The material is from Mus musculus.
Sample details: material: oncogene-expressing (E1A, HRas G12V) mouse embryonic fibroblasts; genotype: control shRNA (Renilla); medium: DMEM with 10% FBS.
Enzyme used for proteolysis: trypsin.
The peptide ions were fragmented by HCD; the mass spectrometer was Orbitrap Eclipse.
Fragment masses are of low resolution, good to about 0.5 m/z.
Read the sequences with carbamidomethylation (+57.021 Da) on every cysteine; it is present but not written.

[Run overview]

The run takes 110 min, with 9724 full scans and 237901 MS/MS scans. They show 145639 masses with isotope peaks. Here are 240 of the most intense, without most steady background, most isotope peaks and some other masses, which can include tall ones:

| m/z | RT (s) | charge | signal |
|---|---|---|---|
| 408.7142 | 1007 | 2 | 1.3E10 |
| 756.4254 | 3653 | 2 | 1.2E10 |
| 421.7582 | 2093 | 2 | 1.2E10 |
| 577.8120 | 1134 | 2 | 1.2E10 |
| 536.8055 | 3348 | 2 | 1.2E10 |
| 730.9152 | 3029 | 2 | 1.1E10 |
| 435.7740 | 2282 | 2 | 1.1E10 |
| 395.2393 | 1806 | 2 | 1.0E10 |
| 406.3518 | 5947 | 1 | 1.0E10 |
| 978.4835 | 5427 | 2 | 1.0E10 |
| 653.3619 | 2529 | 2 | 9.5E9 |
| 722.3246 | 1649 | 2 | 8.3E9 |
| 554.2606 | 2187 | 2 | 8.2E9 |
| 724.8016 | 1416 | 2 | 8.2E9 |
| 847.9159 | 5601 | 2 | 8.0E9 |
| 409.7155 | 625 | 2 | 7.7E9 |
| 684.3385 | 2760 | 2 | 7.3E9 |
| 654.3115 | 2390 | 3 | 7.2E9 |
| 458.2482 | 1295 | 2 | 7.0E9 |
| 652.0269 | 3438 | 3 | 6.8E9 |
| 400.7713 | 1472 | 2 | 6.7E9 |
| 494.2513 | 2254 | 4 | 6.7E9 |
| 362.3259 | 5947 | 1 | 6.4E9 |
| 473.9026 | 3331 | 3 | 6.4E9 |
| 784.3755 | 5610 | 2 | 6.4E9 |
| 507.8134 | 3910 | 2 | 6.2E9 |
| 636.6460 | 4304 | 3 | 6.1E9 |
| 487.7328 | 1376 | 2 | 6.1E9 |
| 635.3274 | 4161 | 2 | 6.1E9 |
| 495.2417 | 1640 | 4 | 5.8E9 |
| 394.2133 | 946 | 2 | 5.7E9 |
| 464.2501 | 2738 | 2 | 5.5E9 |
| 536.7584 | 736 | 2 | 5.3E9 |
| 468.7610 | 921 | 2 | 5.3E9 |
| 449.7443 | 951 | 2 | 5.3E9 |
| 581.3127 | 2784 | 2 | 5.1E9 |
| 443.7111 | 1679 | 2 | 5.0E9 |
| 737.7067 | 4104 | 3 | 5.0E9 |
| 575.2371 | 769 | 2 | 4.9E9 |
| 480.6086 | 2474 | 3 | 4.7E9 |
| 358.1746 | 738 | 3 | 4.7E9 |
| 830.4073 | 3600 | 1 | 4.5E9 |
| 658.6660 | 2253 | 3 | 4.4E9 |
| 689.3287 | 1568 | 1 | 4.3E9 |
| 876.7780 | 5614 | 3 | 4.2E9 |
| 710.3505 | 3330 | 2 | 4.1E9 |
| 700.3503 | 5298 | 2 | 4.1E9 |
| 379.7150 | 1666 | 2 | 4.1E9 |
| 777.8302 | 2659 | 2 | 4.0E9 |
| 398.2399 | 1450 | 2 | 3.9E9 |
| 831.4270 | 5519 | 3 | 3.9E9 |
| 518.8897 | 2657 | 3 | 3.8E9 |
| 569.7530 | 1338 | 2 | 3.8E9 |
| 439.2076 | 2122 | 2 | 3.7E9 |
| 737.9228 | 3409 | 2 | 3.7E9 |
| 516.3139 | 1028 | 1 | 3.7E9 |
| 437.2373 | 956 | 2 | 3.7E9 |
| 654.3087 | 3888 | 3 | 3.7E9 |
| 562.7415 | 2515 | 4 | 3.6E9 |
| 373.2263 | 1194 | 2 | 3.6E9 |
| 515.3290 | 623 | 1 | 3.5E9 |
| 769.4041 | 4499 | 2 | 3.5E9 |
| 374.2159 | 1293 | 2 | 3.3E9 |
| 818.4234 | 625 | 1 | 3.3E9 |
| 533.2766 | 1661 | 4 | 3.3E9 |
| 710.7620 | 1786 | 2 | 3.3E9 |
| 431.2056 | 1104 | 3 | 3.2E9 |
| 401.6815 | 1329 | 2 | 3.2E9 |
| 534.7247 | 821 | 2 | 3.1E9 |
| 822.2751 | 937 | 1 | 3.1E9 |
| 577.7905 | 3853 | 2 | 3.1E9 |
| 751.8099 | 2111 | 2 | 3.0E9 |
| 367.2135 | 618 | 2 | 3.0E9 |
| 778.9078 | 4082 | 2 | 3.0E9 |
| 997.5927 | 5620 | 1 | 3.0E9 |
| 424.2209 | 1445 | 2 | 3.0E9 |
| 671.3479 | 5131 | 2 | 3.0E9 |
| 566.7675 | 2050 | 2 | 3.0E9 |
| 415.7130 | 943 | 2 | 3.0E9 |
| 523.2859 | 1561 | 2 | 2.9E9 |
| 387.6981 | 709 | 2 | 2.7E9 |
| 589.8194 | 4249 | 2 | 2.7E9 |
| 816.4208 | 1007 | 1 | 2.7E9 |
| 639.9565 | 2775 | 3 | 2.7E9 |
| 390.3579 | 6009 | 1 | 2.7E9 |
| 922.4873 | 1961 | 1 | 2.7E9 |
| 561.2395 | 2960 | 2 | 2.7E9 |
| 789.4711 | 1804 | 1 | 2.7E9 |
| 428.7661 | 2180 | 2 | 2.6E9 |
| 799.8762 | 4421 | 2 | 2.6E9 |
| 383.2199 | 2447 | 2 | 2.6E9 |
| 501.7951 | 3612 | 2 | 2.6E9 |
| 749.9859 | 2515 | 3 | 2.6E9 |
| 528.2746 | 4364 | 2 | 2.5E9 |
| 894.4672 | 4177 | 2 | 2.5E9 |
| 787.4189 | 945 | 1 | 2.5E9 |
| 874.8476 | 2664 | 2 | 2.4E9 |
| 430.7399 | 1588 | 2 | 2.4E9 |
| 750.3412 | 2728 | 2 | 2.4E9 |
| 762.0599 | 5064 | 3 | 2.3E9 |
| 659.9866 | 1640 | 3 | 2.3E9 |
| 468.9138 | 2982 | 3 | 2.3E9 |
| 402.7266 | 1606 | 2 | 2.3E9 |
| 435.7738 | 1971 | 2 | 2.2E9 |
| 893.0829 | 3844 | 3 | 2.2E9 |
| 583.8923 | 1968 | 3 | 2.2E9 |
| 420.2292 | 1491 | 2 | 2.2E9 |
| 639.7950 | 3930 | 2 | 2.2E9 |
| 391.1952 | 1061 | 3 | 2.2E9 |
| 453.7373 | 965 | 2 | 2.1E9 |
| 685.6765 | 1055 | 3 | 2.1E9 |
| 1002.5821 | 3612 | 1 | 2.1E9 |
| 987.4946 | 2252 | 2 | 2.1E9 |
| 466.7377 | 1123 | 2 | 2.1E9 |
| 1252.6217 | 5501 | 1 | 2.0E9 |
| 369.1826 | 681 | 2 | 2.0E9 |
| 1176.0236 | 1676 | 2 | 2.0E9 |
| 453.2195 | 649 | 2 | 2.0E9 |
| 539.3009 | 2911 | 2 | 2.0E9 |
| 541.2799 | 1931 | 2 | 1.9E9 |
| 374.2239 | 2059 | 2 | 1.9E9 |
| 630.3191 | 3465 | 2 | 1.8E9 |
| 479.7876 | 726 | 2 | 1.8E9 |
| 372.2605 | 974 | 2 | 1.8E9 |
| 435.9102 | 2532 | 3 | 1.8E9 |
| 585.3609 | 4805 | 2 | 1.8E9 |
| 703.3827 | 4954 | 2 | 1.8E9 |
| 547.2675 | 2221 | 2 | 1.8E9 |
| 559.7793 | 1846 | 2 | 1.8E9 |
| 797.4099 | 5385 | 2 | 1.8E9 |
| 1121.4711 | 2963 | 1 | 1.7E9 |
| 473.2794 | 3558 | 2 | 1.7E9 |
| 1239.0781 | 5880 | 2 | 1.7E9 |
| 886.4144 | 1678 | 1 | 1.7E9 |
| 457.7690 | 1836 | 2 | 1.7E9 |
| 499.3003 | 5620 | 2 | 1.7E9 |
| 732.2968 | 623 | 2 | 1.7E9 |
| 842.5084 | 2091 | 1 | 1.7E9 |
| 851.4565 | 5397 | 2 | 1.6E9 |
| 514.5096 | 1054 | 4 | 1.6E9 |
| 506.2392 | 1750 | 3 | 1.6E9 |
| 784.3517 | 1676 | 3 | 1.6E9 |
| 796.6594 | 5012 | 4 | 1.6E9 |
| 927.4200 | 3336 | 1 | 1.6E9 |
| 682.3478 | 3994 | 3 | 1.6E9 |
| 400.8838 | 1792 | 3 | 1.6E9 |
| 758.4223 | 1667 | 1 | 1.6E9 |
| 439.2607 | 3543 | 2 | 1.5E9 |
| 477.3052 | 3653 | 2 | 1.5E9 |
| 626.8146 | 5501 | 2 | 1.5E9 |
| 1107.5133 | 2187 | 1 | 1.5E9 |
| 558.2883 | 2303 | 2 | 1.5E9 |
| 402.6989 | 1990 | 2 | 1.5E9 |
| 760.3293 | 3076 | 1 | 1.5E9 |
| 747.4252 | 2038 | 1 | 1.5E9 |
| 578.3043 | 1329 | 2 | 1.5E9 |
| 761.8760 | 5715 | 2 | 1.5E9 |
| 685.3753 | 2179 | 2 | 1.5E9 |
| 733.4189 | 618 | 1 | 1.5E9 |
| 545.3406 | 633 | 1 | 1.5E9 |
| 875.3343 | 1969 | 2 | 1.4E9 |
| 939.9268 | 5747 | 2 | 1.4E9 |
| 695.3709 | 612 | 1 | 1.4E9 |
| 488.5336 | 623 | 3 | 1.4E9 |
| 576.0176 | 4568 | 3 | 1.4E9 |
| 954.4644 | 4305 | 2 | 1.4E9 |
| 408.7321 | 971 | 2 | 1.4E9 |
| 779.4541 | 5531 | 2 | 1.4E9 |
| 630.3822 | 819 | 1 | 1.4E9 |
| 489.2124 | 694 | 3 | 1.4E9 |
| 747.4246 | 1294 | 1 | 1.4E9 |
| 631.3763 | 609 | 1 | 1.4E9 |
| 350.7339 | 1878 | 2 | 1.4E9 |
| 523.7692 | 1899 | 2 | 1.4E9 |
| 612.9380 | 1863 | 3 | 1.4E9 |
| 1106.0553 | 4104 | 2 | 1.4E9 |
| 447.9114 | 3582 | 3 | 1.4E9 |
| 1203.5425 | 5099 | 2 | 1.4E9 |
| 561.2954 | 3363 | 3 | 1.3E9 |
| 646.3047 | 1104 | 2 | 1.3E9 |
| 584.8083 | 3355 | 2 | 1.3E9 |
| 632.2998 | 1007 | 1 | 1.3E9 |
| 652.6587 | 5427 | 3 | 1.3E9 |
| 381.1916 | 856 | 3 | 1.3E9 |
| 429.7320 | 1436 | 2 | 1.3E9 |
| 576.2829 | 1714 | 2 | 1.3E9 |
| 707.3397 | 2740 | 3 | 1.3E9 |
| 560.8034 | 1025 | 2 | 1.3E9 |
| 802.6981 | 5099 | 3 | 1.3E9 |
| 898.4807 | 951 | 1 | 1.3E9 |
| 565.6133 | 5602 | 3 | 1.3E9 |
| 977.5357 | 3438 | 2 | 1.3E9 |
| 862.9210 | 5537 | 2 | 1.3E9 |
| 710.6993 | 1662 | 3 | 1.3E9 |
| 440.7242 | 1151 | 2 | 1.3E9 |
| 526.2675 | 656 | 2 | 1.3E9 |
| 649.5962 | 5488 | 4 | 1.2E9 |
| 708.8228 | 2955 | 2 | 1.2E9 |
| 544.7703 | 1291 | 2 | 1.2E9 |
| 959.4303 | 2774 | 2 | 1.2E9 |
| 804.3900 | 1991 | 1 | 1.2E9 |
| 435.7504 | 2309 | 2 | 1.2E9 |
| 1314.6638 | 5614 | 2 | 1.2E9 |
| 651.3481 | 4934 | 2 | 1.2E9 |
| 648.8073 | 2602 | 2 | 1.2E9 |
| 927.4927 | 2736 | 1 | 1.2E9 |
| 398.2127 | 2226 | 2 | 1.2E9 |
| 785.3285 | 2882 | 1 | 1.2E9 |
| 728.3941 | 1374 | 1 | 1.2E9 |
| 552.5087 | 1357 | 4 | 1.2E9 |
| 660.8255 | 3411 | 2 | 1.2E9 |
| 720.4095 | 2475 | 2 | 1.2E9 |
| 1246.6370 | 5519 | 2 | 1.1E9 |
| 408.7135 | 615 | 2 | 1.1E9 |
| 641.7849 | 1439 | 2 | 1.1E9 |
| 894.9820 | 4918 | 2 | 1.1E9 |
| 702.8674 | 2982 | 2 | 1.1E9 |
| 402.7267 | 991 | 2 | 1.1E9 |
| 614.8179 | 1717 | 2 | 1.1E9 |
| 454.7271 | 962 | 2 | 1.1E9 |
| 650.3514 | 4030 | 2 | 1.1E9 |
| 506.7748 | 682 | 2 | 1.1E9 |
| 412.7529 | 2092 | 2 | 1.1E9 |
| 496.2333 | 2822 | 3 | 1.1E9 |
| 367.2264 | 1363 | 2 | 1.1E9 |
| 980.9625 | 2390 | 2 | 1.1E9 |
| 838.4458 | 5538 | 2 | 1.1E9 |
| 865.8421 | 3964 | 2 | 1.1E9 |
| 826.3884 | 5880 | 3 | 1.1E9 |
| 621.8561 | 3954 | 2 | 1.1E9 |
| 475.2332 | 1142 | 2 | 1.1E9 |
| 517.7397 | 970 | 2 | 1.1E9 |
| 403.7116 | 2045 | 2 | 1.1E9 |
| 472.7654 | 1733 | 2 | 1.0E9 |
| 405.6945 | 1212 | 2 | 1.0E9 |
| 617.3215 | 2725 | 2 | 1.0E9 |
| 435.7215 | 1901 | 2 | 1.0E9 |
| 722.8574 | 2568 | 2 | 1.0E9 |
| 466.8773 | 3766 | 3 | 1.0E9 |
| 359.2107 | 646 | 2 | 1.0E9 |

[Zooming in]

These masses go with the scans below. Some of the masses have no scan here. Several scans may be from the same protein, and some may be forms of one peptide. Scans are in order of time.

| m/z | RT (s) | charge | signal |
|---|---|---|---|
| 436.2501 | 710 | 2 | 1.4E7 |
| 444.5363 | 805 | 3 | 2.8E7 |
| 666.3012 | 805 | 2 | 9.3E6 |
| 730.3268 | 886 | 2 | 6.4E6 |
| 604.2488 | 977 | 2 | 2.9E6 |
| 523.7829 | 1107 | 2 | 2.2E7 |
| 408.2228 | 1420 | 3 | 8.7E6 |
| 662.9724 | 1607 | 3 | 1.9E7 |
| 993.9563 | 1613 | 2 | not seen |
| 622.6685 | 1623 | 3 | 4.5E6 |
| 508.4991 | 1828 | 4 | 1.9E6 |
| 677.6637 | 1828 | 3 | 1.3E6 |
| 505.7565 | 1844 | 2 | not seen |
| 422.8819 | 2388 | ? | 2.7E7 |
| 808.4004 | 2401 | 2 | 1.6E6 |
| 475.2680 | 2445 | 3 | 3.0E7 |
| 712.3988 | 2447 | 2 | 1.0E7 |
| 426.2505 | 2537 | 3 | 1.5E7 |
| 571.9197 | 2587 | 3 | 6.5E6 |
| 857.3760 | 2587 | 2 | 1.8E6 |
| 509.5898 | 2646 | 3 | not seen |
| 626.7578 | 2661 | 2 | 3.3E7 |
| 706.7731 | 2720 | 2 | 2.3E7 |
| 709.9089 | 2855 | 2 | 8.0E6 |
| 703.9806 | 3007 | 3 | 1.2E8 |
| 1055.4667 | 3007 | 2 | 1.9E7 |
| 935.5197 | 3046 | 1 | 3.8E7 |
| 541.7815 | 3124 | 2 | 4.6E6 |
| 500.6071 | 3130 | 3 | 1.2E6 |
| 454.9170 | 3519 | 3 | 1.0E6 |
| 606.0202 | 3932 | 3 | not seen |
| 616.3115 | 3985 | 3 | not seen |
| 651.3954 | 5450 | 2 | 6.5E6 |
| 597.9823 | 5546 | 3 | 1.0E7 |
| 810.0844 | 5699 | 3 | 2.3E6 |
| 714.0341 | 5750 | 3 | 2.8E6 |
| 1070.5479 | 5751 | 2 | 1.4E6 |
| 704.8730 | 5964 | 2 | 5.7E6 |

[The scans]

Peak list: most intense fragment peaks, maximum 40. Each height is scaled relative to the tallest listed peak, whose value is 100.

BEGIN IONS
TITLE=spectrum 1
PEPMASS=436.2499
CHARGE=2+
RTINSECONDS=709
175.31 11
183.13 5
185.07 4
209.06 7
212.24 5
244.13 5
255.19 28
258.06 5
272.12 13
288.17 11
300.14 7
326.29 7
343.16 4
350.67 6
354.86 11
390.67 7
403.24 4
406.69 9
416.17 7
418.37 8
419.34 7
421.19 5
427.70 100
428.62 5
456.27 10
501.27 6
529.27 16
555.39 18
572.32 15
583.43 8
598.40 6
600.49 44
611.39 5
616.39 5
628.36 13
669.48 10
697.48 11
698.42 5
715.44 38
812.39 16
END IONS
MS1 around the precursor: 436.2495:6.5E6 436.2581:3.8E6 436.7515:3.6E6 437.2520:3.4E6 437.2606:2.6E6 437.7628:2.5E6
Identified fragments: y(1) (175.31), y(2)-NH3 (255.19), y(2) (272.12), b(2)-NH3 (300.14), y(3)-NH3 (326.29), y(3) (343.16), b(3) (416.17), precursor-H2O^2+ (427.70), y(4) (456.27), a(4) (501.27), b(4) (529.27), y(5) (555.39), a(5) (572.32), b(5)-NH3 (583.43), b(5) (600.49), a(6) (669.48), b(6) (697.48), y(6) (715.44)
Peptide call: RCVLAPR - very strong

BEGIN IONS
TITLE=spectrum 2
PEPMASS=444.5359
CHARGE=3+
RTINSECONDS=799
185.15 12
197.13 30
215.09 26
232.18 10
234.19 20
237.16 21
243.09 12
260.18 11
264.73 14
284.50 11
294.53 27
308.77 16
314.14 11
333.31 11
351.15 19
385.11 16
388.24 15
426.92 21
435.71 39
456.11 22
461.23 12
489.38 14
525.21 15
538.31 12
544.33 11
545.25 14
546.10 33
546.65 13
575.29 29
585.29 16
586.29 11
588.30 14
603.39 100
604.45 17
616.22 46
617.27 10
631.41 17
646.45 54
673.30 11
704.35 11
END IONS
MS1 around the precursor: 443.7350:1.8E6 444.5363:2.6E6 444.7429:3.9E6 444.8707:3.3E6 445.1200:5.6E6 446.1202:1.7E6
Identified fragments: b(5)^2+ (308.77), b(3) (385.11), y(3) (388.24), b(4) (456.11), y(4) (489.38), y(5) (546.10), y(6) (603.39), y(6) M+1 (604.45), b(5) (616.22), b(5) M+1 (617.27)
Peptide call: SCHACIGGTNVR - very strong

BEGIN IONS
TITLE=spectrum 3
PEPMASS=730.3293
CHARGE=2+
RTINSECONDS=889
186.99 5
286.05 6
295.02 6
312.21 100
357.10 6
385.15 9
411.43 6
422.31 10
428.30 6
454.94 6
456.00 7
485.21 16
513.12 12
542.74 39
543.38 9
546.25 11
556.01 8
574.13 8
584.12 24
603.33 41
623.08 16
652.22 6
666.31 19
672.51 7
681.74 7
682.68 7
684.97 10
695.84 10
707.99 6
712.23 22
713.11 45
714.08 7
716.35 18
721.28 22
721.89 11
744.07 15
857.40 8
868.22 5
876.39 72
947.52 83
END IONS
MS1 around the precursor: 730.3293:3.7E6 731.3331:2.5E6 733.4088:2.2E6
Against scan 2, this peptide measures about 128.06 Da heavier. Recurring here: scan 2's y(5) and y(6). Shifted by that mass: scan 2's b(3) to 513.12 (b(5) here), b(4) to 584.12 (b(6) here), b(5) to 744.07 (b(7) here).
Identified fragments: a(5) (485.21), b(5) (513.12), y(10)^2+ (542.74), y(5) (546.25), b(6) (584.12), y(6) (603.33), y(11)^2+ (623.08), y(12)^2+ (666.31), y(7) (716.35), precursor-H2O^2+ (721.28), b(7) (744.07), b(8) (857.40), y(8) (876.39), y(9) (947.52)
Peptide call: GASCHACIGGTNVR - very strong

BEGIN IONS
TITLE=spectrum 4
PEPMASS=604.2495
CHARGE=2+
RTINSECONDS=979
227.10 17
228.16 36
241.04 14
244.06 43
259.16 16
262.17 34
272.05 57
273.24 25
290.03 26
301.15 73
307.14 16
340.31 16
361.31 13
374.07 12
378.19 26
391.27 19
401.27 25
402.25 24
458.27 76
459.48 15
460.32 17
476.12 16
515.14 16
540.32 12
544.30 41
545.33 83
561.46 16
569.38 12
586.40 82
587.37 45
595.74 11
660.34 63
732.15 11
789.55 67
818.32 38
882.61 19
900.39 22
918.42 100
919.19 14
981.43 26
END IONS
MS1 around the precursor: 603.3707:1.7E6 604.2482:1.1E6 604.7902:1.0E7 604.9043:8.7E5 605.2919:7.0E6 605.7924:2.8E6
Identified fragments: y(2) (262.17), b(2)-H2O (272.05), b(2) (290.03), y(3) (361.31), a(3) (391.27), b(3)-H2O (401.27), y(4) (458.27), y(5) (545.33), y(6) (660.34), b(6)-H2O (732.15), y(7) (789.55), y(8)-H2O (900.39), y(8) (918.42)
Peptide call: ECEEDSPVSR - very strong

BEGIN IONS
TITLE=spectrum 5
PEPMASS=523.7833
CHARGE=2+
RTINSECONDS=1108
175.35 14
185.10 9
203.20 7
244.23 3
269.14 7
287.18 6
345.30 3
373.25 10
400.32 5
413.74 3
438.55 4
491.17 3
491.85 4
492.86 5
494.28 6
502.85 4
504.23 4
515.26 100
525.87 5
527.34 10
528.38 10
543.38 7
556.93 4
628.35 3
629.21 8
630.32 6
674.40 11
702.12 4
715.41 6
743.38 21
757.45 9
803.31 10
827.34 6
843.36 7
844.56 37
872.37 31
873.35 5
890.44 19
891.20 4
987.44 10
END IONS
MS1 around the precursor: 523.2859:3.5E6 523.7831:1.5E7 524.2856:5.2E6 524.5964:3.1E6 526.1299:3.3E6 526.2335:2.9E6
Identified fragments: y(1) (175.35), b(2) (244.23), y(2)-NH3 (287.18), a(3) (345.30), b(3) (373.25), y(3)-NH3 (400.32), y(4) (504.23), b(5) (543.38), y(6) (674.40), a(7) (715.41), b(7) (743.38), y(7) (803.31), b(8) (872.37), y(8) (890.44)
Peptide call: RSEGLSLER - very strong

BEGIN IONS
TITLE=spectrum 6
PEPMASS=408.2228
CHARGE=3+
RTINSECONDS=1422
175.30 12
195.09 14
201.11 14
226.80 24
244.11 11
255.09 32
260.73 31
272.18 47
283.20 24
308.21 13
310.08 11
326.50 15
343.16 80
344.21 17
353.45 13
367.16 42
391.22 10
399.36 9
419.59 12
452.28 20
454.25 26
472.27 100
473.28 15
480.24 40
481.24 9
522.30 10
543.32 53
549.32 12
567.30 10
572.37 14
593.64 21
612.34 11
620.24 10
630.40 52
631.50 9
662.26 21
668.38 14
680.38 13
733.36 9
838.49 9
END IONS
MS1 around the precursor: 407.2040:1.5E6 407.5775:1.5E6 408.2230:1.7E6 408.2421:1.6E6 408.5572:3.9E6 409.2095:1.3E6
Identified fragments: y(2) (272.18), b(3) (310.08), y(3) (343.16), b(4) (367.16), a(5) (452.28), y(4)-H2O (454.25), y(4) (472.27), y(4) M+1 (473.28), b(5) (480.24), b(5) M+1 (481.24), y(5) (543.32), y(6)-H2O (612.34), y(6) (630.40), y(6) M+1 (631.50), b(7) (680.38), b(8)-H2O (733.36), y(8)-H2O (838.49)
Peptide call: ATHGILSAEAPR - very strong

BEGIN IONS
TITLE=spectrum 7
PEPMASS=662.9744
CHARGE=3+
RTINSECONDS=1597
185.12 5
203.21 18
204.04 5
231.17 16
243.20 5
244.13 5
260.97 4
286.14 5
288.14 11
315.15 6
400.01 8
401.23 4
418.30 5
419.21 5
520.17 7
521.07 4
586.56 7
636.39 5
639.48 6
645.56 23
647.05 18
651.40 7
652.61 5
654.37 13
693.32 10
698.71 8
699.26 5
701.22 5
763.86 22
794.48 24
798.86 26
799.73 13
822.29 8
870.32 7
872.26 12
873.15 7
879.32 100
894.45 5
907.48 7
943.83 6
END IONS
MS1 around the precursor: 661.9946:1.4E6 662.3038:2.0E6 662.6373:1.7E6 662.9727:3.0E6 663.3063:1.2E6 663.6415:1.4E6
Identified fragments: a(2) (203.21), b(2) (231.17), y(2)-NH3 (243.20), y(4) (418.30), y(13)^2+ (698.71), y(7) (701.22), y(14)^2+ (763.86), y(15)^2+ (798.86), y(16)^2+ (879.32)
Peptide call: TECAETPRDEPPADGTLK - strong

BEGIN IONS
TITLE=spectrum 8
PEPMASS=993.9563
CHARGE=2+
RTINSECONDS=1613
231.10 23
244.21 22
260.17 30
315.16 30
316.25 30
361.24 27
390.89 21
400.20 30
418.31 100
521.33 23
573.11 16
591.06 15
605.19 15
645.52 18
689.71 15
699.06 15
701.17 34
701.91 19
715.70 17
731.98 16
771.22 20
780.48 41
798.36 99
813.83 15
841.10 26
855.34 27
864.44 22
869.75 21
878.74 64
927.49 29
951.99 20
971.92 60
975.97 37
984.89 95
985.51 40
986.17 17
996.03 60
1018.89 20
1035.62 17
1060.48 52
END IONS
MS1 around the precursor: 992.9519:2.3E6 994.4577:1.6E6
The same neutral mass as scan 7, in a different charge state and at about the same time. The peaks in common include scan 7's b(2), y(4) and y(13)^2+.
Identified fragments: b(2) (231.10), y(2) (260.17), y(3) (361.24), y(4)-H2O (400.20), y(4) (418.31), b(5)-H2O (573.11), b(5) or y(11)-H2O^2+ (591.06), y(13)^2+ (699.06), b(7)-H2O (771.22), y(8) (798.36), b(15)^2+ (813.83), b(16)^2+ (864.44), y(16)^2+ (878.74), y(9) (927.49), precursor-H2O^2+ (984.89), b(9) (1060.48)
Peptide call: TECAETPRDEPPADGTLK - very strong

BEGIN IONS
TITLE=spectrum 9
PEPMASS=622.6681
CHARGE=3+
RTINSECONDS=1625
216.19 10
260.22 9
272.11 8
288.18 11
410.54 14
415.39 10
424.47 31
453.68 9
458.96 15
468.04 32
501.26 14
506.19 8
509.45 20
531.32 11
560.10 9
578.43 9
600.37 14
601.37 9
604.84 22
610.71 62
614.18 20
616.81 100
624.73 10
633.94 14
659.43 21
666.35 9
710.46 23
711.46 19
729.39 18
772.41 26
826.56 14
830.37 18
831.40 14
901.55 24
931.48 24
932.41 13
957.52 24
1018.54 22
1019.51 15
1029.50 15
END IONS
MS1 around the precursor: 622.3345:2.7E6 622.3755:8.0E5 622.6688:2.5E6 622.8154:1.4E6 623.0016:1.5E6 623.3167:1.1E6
Identified fragments: y(2) (272.11), b(7)^2+ (424.47), b(8)-H2O^2+ (458.96), b(8)^2+ (468.04), y(4) (501.26), y(10)^2+ (578.43), y(5) (600.37), b(6) (710.46), y(6) (729.39), y(7) (830.37), y(8) (931.48), y(8) M+1 (932.41), y(9) (1018.54), y(9) M+1 (1019.51)
Peptide call: RPELLTHSTTEVTQPR selected as M+1 - strong

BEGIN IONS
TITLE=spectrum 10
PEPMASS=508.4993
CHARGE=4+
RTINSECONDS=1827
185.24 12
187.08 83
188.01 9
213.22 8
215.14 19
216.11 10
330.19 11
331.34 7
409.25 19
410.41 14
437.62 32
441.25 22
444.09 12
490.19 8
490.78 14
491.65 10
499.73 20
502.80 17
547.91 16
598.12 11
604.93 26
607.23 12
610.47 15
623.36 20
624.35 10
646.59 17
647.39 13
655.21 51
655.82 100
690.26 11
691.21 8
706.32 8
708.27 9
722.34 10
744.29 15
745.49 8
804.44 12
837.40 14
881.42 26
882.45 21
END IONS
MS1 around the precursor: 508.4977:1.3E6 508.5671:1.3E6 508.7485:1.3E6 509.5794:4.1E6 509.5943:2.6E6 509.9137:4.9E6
Identified fragments: y(3) (409.25), b(4) (444.09), y(11)^2+ (598.12), b(5) (607.23), y(5) (623.36), y(5) M+1 (624.35), b(12)^2+ (655.21), b(6)-H2O (690.26), b(6) (708.27), y(6) (722.34), b(7) (837.40), y(7) (882.45)
Peptide call: SRAEYTEASGPCVLTPHR - very strong

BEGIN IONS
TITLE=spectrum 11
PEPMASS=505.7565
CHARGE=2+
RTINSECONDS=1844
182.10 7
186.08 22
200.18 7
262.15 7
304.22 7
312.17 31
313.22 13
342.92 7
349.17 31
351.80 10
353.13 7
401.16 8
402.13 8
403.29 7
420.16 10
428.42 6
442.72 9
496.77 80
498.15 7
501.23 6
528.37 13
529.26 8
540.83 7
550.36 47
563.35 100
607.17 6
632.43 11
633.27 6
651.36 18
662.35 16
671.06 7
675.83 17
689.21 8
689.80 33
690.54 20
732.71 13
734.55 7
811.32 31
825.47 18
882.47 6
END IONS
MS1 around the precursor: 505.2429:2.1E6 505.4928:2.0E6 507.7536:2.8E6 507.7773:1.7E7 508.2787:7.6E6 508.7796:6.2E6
Identified fragments: b(2) (186.08), b(3) (349.17), precursor-H2O^2+ (496.77), y(5) (563.35), y(6) (662.35), y(7) (825.47)
Peptide call: ANYVPGAYR - strong

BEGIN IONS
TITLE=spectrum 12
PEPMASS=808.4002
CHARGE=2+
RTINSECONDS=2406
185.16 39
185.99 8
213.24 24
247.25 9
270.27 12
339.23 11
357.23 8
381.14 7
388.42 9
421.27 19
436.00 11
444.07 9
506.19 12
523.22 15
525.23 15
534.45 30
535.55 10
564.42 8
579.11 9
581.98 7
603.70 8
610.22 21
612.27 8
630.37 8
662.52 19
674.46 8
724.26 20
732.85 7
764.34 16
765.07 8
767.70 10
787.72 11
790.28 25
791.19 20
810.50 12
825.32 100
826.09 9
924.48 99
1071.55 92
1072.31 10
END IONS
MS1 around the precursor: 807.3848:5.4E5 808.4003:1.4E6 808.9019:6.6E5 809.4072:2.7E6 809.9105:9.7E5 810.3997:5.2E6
Identified fragments: a(2) (185.16), b(2) (213.24), b(3) (270.27), b(4)-H2O (339.23), b(4) (357.23), y(4) (436.00), b(5) (444.07), y(5)-NH3 (506.19), y(5) (523.22), y(6) (610.22), y(12)^2+ (630.37), b(7)-H2O (674.46), y(7) (724.26), y(8) (825.32), y(9) (924.48), y(10) (1071.55)
Peptide call: VLGSSTFVTNSSSSSR - very strong

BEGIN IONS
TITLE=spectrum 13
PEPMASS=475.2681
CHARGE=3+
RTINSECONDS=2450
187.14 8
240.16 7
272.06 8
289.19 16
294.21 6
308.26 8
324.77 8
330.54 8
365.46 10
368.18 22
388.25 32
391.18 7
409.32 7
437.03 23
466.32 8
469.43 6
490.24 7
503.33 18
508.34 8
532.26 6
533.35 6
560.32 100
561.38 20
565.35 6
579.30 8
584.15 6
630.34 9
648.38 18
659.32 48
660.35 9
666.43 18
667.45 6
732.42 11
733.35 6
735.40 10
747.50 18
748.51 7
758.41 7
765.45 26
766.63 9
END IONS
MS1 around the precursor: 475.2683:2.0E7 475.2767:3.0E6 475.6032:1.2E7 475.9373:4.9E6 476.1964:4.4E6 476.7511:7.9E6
Identified fragments: b(2)-H2O (240.16), y(3) (289.19), y(4) (388.25), y(5) (503.33), y(6) (560.32), y(6) M+1 (561.38), b(5) (565.35), y(7) (659.32), y(7) M+1 (660.35), b(6) (666.43), b(6) M+1 (667.45), b(7)-H2O (747.50), b(7)-H2O M+1 (748.51), y(8) (758.41), b(7) (765.45), b(7) M+1 (766.63)
Peptide call: EKPPITVVGDVGGR - very strong

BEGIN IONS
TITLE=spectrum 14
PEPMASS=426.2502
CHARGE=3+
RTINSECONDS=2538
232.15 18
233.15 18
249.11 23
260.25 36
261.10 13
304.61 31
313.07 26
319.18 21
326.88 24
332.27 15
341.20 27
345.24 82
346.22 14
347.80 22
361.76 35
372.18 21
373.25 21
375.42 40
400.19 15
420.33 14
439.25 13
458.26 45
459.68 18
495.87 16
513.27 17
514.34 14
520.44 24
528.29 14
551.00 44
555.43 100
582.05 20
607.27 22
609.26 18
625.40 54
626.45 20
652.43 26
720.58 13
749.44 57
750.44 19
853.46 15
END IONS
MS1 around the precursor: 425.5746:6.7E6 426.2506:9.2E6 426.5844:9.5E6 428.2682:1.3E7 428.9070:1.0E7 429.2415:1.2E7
Identified fragments: y(2) (232.15), b(7)^2+ (313.07), y(6)^2+ (326.88), y(3) (345.24), b(8)^2+ (361.76), a(5) (372.18), y(7)^2+ (375.42), b(5) (400.19), precursor-H2O^3+ (420.33), y(8)^2+ (439.25), y(4) (458.26), y(9)^2+ (495.87), b(6) (528.29), y(5) (555.43), y(11)^2+ (582.05), b(7) (625.40), b(7) M+1 (626.45), y(6) (652.43), y(7) (749.44), y(7) M+1 (750.44)
Peptide call: GGDGIKPPPIIGR - very strong

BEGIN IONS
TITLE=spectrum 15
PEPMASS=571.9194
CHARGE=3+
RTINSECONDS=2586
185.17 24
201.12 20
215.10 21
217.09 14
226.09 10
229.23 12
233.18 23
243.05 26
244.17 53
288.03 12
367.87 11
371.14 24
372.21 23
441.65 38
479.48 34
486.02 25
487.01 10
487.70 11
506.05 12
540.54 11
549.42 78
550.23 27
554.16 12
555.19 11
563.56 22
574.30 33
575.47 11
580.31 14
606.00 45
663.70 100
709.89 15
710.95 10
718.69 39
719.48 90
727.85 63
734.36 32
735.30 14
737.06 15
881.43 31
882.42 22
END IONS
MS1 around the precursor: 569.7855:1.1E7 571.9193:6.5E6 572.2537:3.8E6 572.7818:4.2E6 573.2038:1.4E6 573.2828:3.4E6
Identified fragments: y(2)-H2O (226.09), a(2) (233.18), b(2)-H2O (243.05), y(2) (244.17), y(6)^2+ (367.87), b(3)-H2O (371.14), y(7)^2+ (441.65), y(8)^2+ (506.05), y(9)^2+ (549.42), y(5) (574.30), y(5) M+1 (575.47), y(10)^2+ (606.00), y(11)^2+ (663.70), y(6) (734.36), y(6) M+1 (735.30), y(7) (881.43), y(7) M+1 (882.42)
Peptide call: EMQDLSEFCSDKPK - very strong

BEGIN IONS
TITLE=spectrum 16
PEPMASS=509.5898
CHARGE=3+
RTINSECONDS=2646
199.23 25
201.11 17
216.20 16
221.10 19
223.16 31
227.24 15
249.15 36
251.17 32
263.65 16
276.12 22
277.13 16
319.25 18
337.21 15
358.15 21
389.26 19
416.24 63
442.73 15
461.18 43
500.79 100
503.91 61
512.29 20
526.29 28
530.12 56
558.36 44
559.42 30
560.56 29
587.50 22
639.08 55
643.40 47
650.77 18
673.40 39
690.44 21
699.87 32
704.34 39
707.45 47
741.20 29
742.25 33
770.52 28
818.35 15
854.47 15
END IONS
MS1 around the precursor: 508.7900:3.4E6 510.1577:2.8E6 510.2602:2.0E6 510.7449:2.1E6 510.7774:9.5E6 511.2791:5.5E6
Identified fragments: a(2) (223.16), b(2) (251.17), y(4)^2+ (263.65), y(2) (276.12), y(5)^2+ (337.21), y(3) (389.26), precursor-H2O^3+ (503.91), y(4) (526.29), y(11)^2+ (639.08), y(5) (673.40), b(7) (741.20), b(8) (854.47)
Peptide call: HISACDGIFHLTR - very strong

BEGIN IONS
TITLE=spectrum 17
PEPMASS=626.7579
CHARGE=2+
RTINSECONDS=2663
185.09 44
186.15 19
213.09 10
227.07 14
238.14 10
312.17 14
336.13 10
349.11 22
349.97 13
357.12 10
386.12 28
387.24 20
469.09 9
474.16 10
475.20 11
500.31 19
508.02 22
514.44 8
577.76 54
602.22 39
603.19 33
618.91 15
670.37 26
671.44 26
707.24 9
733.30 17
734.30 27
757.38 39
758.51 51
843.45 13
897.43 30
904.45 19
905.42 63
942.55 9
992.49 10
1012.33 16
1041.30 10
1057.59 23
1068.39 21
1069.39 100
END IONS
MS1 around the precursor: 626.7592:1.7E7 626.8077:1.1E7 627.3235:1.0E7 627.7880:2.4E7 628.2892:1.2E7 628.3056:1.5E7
Identified fragments: b(2) (185.09), y(2) (227.07), b(4) (357.12), y(4) (474.16), y(6) (602.22), y(7) (733.30), y(10) (1068.39)
Peptide call: ALGDYMGASCHA - strong

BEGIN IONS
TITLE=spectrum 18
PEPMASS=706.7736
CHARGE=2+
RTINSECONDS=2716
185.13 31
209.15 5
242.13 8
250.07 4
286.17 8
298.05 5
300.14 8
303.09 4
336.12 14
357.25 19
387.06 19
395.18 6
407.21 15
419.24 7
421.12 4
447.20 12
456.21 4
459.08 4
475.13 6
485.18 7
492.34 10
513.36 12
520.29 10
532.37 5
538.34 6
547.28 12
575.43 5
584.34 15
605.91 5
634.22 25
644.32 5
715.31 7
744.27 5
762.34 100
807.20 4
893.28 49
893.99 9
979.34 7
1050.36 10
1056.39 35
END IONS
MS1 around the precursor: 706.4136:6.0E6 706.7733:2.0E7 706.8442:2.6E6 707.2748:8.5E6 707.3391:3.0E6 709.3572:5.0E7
Compared with scan 17, the neutral mass is about 160.03 Da heavier. The peaks in common include that scan's b(2) and b(4). Moved by the same mass: scan 17's y(2) to 387.06 (y(3) here), y(4) to 634.22 (y(5) here), y(6) to 762.34 (y(7) here), y(7) to 893.28 (y(8) here).
Identified fragments: b(2) (185.13), b(3) (242.13), y(2) (250.07), b(4) (357.25), y(3) (387.06), y(8)^2+ (447.20), a(5) (492.34), b(5) (520.29), y(4) (547.28), y(5) (634.22), y(7)-H2O (744.27), y(7) (762.34), y(8) (893.28), y(9) (1056.39)
Peptide call: ALGDYMGASCHAC - very strong

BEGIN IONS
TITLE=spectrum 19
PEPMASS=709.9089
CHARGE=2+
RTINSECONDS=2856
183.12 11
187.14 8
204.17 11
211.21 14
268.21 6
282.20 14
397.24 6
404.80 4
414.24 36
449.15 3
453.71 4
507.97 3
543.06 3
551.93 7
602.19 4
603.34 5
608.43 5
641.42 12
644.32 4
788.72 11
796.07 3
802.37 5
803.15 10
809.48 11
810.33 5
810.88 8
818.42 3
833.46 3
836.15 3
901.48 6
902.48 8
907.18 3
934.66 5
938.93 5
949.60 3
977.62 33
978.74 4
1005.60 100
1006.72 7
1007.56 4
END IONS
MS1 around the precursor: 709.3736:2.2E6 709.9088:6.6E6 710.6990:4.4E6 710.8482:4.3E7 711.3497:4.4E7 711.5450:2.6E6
Identified fragments: y(2)-NH3 (187.14), y(2) (204.17), b(3)-H2O (268.21), y(4)-NH3 (397.24), y(4) (414.24), b(6) (641.42), b(8) (809.48), b(8) M+1 (810.33), y(9) (934.66), a(10) (977.62), b(10) (1005.60), b(10) M+1 (1006.72)
Peptide call: ATLAQRPAPVPLAN - very strong

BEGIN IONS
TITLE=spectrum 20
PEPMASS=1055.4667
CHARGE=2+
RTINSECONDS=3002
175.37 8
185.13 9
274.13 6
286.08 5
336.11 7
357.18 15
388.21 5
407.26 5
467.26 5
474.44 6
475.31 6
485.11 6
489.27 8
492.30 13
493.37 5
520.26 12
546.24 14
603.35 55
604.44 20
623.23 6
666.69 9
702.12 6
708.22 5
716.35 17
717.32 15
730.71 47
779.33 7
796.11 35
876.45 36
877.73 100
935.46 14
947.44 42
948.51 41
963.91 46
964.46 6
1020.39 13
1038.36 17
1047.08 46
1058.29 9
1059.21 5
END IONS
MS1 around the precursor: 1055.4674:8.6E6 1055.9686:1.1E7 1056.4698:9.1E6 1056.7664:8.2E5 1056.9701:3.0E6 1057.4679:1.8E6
Against scan 3, the neutral mass is about 650.27 Da heavier. The peaks in common include scan 3's y(5), y(6), y(7), y(8), y(9) and y(12)^2+.
Identified fragments: b(2) (185.13), y(2) (274.13), b(4) (357.18), y(3) (388.21), y(4) (489.27), a(5) (492.30), b(5) (520.26), y(5) (546.24), y(6) (603.35), y(6) M+1 (604.44), a(6) (623.23), y(12)^2+ (666.69), b(7) (708.22), y(7) (716.35), y(14)^2+ (730.71), b(8) (779.33), y(15)^2+ (796.11), y(8) (876.45), y(16)^2+ (877.73), y(9) (947.44), y(19)^2+ (1020.39)
Peptide call: ALGDYMGASCHACIGGTNVR - very strong

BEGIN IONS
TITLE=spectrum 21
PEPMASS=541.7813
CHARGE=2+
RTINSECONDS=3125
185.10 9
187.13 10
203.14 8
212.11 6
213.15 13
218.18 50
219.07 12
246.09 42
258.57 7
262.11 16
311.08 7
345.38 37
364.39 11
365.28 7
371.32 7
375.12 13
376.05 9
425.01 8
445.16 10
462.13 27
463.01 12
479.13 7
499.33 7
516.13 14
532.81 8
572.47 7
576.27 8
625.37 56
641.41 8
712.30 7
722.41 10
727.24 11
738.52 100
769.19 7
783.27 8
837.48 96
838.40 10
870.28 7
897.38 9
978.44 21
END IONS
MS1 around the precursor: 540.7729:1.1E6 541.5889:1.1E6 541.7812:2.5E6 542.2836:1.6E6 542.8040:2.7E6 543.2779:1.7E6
Identified fragments: a(2) (218.18), b(2) (246.09), y(2) (262.11), b(3) (345.38), y(3) (375.12), y(4)-NH3 (445.16), y(4) (462.13), precursor-H2O^2+ (532.81), y(5) (625.37), y(6) (738.52), y(7) (837.48), y(7) M+1 (838.40)
Peptide call: NMVIYSIDK - very strong

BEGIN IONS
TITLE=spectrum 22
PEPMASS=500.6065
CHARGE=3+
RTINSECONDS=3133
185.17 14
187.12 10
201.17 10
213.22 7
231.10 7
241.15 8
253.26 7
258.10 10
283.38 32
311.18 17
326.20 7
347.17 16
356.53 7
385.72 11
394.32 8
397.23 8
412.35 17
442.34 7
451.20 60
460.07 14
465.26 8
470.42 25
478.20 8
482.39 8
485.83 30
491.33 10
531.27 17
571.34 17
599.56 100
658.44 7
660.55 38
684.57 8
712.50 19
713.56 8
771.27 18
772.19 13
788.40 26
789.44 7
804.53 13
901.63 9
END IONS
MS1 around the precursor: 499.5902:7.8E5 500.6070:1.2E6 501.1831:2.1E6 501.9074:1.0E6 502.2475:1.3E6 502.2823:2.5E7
Identified fragments: y(3) (347.17), y(8)^2+ (451.20), b(4) (470.42), y(5) (531.27), y(10)-H2O^2+ or a(5) (571.34), b(5) (599.56), y(6) (660.55), b(6) (712.50), b(6) M+1 (713.56), y(7) (788.40), y(7) M+1 (789.44), y(8) (901.63)
Peptide call: RALEELQEAIAEK - very strong

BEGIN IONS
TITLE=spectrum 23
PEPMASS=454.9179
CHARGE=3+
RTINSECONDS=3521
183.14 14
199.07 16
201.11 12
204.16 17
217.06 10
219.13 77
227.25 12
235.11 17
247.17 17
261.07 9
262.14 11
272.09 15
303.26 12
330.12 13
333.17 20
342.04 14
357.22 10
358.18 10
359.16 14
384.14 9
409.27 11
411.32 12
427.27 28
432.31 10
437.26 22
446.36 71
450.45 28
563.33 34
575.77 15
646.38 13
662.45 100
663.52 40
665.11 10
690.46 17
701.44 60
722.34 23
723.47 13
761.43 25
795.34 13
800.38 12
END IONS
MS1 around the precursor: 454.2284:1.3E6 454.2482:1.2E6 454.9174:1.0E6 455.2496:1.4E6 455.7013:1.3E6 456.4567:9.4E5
Identified fragments: y(2) (204.16), b(2) (272.09), y(3) (303.26), b(3) (359.16), y(4)-H2O (432.31), y(9)^2+ (446.36), y(4) (450.45), y(5) (563.33), y(6) (662.45), y(6) M+1 (663.52), b(7) (701.44), b(8) (800.38)
Peptide call: RN[Deamidated]SLGGDVLFVGK - strong

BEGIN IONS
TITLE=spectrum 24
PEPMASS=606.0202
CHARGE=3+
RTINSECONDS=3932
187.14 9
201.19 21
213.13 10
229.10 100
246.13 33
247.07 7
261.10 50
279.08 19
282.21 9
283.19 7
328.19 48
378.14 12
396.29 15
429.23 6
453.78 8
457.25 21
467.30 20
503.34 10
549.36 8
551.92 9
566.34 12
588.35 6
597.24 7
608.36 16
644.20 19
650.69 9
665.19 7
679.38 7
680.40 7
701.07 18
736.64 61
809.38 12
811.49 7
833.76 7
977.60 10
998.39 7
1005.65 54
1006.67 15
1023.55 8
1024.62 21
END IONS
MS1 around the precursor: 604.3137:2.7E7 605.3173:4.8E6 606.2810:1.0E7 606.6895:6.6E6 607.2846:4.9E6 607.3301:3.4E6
Compared with scan 19, the neutral mass is about 397.24 Da heavier. Shared peaks include scan 19's b(8) and b(10). Shifted by that mass: scan 19's y(4) to 811.49 (y(8) here).
Identified fragments: y(2)-NH3 (229.10), y(2) (246.13), y(3)-NH3 (328.19), b(9)^2+ (453.78), a(5) (457.25), b(5)-H2O (467.30), b(10)^2+ (503.34), b(11)^2+ (551.92), b(12)^2+ (608.36), b(13)^2+ (644.20), b(14)^2+ (701.07), b(15)^2+ (736.64), b(8) (809.38), y(8) (811.49), b(10) (1005.65), b(10) M+1 (1006.67)
Peptide call: ATLAQRPAPVPLANAVVQ - very strong

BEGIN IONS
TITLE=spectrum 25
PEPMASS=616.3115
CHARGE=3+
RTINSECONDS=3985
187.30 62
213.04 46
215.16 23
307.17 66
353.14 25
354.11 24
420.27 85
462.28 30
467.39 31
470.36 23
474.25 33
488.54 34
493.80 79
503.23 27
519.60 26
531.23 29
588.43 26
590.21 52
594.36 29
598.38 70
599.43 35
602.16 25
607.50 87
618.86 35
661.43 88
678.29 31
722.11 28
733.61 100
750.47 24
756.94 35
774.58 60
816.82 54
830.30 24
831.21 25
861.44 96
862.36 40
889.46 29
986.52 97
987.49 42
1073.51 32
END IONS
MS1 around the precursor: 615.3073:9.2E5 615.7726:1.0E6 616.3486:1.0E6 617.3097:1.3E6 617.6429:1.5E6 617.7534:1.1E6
Identified fragments: y(3) (462.28), y(8)^2+ (493.80), a(4) (503.23), b(4) (531.23), y(4) (590.21), y(5) (661.43), y(6) (774.58), b(7) (861.44), b(7) M+1 (862.36), y(7) (889.46), y(8) (986.52), y(8) M+1 (987.49), b(9) (1073.51)
Peptide call: RLNFSDQPDLAQWTR - very strong

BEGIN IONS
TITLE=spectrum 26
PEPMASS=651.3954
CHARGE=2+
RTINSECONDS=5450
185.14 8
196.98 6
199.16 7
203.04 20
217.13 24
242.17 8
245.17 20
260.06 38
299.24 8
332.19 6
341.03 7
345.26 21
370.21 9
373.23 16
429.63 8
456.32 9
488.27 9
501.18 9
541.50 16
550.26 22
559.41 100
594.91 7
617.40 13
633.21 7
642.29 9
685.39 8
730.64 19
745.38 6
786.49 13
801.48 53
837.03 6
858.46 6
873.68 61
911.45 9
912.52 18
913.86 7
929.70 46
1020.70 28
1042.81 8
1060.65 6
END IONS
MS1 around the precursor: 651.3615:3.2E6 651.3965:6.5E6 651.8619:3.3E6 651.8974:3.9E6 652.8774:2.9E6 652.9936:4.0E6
Identified fragments: b(2) (185.14), y(2)-H2O (242.17), y(2) (260.06), y(3) (373.23), a(5) (488.27), y(4) (501.18), y(10)^2+ (559.41), y(11)^2+ (594.91), b(6) (617.40), precursor-H2O^2+ (642.29), y(6) (685.39), y(7) (786.49), b(8) (801.48), y(8) (873.68), b(9)-H2O (911.45), b(9)-NH3 (912.52), b(9) (929.70), y(9) (1020.70), b(10) (1042.81)
Peptide call: LAPFSTALQLLK - very strong

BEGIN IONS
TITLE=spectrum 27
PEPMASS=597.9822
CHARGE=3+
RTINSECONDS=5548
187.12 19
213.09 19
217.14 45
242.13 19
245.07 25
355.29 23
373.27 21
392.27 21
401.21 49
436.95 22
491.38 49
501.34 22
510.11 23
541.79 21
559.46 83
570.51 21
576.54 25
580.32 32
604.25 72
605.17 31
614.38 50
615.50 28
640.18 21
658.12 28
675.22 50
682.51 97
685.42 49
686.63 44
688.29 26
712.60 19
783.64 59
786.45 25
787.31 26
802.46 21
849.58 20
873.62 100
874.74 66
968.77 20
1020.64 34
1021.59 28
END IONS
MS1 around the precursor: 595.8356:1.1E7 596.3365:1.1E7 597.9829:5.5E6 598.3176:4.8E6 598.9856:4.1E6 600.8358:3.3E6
Relative to scan 26, the neutral mass is about 490.15 Da heavier. Recurring here: scan 26's y(3), y(4), y(6), y(7), y(8), y(9) and y(10)^2+. Moved by the same mass: that scan's b(2) to 675.22 (b(6) here).
Identified fragments: y(3)^2+ (187.12), y(2)-H2O (242.13), y(3)-H2O (355.29), y(3) (373.27), y(4) (501.34), y(10)^2+ (559.46), b(5) (604.25), b(5) M+1 (605.17), y(5) (614.38), b(6) (675.22), y(6) (685.42), y(7) (786.45), y(8) (873.62), y(8) M+1 (874.74), y(9) (1020.64), y(9) M+1 (1021.59)
Peptide call: SCENLAPFSTALQLLK - very strong

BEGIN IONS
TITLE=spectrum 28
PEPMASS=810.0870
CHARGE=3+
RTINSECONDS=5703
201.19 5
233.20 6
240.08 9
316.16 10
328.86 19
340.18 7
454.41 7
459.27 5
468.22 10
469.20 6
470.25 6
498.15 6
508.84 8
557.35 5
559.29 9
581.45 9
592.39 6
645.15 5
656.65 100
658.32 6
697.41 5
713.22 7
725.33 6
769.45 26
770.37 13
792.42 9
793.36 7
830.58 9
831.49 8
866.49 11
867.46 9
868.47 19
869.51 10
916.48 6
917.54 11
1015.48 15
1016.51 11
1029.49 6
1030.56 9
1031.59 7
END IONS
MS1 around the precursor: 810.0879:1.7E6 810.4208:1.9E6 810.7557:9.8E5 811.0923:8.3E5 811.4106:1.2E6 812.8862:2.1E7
Identified fragments: y(5)^2+ (328.86), b(3) (340.18), b(4) (468.22), y(4) (559.29), b(5) (581.45), b(11)^2+ (592.39), b(19)^3+ or y(5) (656.65), y(6) or b(7) (769.45), y(15)^2+ or b(16)^2+ (830.58), b(8) (868.47), b(8) M+1 (869.51), y(7) (916.48), b(9) (1015.48), b(9) M+1 (1016.51), y(8) (1030.56), y(8) M+1 (1031.59)
Peptide call: PLEQLMGVFPAASGNFLPPTWR - strong

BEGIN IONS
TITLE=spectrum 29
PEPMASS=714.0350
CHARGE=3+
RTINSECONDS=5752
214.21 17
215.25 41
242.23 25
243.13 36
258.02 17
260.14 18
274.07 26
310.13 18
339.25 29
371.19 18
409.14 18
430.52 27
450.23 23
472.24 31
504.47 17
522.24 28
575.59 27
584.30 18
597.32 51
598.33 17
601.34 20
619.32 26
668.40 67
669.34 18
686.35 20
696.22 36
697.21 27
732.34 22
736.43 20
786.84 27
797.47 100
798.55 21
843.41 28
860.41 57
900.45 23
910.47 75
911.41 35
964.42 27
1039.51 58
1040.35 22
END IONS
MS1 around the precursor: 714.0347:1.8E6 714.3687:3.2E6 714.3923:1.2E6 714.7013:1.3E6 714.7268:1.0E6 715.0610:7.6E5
Identified fragments: b(2) (274.07), b(5)^2+ (310.13), y(3) (450.23), b(4) (522.24), y(9)^2+ (584.30), y(4) (597.32), y(4) M+1 (598.33), b(5)-H2O (601.34), b(5) (619.32), y(5) (668.40), y(5) M+1 (669.34), b(6) (732.34), y(6) (797.47), y(6) M+1 (798.55), b(7)-NH3 (843.41), b(7) or y(14)^2+ (860.41), y(7) (910.47), y(7) M+1 (911.41), y(8) (1039.51), y(8) M+1 (1040.35)
Peptide call: ICFTPIQLQELEAFFQR - very strong

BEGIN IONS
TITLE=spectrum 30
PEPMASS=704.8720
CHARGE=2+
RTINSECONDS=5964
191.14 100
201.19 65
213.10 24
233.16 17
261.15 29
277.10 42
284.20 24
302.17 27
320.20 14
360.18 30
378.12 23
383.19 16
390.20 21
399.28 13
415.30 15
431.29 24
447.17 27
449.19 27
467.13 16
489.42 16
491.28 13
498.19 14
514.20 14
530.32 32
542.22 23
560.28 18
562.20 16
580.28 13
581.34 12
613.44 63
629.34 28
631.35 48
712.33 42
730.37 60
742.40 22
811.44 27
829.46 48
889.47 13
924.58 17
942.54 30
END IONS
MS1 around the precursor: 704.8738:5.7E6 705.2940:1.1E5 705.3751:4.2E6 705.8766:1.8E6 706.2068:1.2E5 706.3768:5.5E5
Identified fragments: y(2) (191.14), b(2) (201.19), y(3)-H2O (302.17), y(3) (320.20), b(4) (447.17), y(4)-H2O (449.19), y(4) (467.13), b(5)-H2O (542.22), b(5) (560.28), y(5) (580.28), b(6) (631.35), b(7)-H2O (712.33), b(7) (730.37), b(8)-H2O (811.44), b(8) (829.46), b(9)-H2O (924.58), b(9) (942.54)
Peptide call: TVMDLAVVLFETA - very strong

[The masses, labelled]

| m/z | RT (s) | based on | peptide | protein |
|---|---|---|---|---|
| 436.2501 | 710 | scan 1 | RCVLAPR | Nbdy |
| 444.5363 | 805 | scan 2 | SCHACIGGTNVR | Eif4a1 |
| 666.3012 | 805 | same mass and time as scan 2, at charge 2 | SCHACIGGTNVR | Eif4a1 |
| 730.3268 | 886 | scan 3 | GASCHACIGGTNVR | Eif4a1 |
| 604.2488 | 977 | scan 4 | ECEEDSPVSR | Kif13b |
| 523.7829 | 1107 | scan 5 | RSEGLSLER | Hdgfl2 |
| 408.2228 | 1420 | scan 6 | ATHGILSAEAPR | Prpsap1 |
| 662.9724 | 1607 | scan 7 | TECAETPRDEPPADGTLK | Ppp5c |
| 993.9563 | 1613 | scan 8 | TECAETPRDEPPADGTLK | Ppp5c |
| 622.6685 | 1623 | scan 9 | RPELLTHSTTEVTQPR selected as M+1 | Gtf2i |
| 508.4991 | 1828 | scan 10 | SRAEYTEASGPCVLTPHR | Ado |
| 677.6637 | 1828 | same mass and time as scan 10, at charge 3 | SRAEYTEASGPCVLTPHR | Ado |
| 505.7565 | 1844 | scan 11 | ANYVPGAYR | Pclaf |
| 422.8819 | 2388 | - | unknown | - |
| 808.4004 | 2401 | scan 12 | VLGSSTFVTNSSSSSR | Pclaf |
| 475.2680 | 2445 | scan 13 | EKPPITVVGDVGGR | Prpsap1 (or a close relative) |
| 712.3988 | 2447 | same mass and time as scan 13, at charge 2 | EKPPITVVGDVGGR | Prpsap1 (or a close relative) |
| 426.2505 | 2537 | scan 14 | GGDGIKPPPIIGR | Ola1 |
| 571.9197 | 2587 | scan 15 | EMQDLSEFCSDKPK | Ccdc47 |
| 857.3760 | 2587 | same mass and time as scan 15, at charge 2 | EMQDLSEFCSDKPK | Ccdc47 |
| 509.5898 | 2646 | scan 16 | HISACDGIFHLTR | Ola1 |
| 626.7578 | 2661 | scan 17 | ALGDYMGASCHA | Eif4a1 |
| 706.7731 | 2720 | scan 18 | ALGDYMGASCHAC | Eif4a1 |
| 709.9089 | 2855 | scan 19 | ATLAQRPAPVPLAN | Myg1 |
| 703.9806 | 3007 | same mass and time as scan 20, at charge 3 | ALGDYMGASCHACIGGTNVR | Eif4a1 |
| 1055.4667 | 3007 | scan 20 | ALGDYMGASCHACIGGTNVR | Eif4a1 |
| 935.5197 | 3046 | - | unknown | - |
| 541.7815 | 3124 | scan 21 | NMVIYSIDK | Ccdc47 |
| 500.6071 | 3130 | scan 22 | RALEELQEAIAEK | Hook1 |
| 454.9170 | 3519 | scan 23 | RN[Deamidated]SLGGDVLFVGK | Xrn2 |
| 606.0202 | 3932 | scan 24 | ATLAQRPAPVPLANAVVQ | Myg1 |
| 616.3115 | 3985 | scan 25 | RLNFSDQPDLAQWTR | Ubr2 |
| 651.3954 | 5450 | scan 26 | LAPFSTALQLLK | Aimp2 |
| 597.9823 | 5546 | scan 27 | SCENLAPFSTALQLLK | Aimp2 |
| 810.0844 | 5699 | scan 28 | PLEQLMGVFPAASGNFLPPTWR | Xrn2 |
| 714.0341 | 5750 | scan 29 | ICFTPIQLQELEAFFQR | Esx1 |
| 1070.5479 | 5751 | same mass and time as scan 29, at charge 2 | ICFTPIQLQELEAFFQR | Esx1 |
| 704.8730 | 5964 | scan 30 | TVMDLAVVLFETA | Hsp90b1 |

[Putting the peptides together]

- Scans 2, 3, 17, 18 and 20: 5 peptides of Eukaryotic initiation factor 4A-I (Eif4a1, P60843). These scans cover residues 122-141 of its 406 residues.
- Scans 6 and 13: 2 peptides of Phosphoribosyl pyrophosphate synthase-associated protein 1 (Prpsap1, Q9D0M1). These scans cover residues 237-250 and 284-295 of its 356 residues. 1 of the peptides could also come from a close relative.
- Scans 11 and 12: 2 peptides of PCNA-associated factor (Pclaf, Q9CQX4). These scans cover residues 6-14 and 25-40 of its 110 residues.
- Scans 14 and 16: 2 peptides of Obg-like ATPase 1 (Ola1, Q9CZ30). These scans cover residues 6-18 and 113-125 of its 396 residues.
- Scans 15 and 21: 2 peptides of PAT complex subunit CCDC47 (Ccdc47, Q9D024). These scans cover residues 275-288 and 384-392 of its 483 residues.
- Scans 19 and 24: 2 peptides of MYG1 exonuclease (Myg1, Q9JK81). These scans cover residues 363-380 of its 380 residues.
- Scans 23 and 28: 2 peptides of 5'-3' exoribonuclease 2 (Xrn2, Q9DBR1). These scans cover residues 594-615 and 676-688 of its 951 residues.
- Scans 26 and 27: 2 peptides of Aminoacyl tRNA synthase complex-interacting multifunctional protein 2 (Aimp2, Q8R010). These scans cover residues 305-320 of its 320 residues.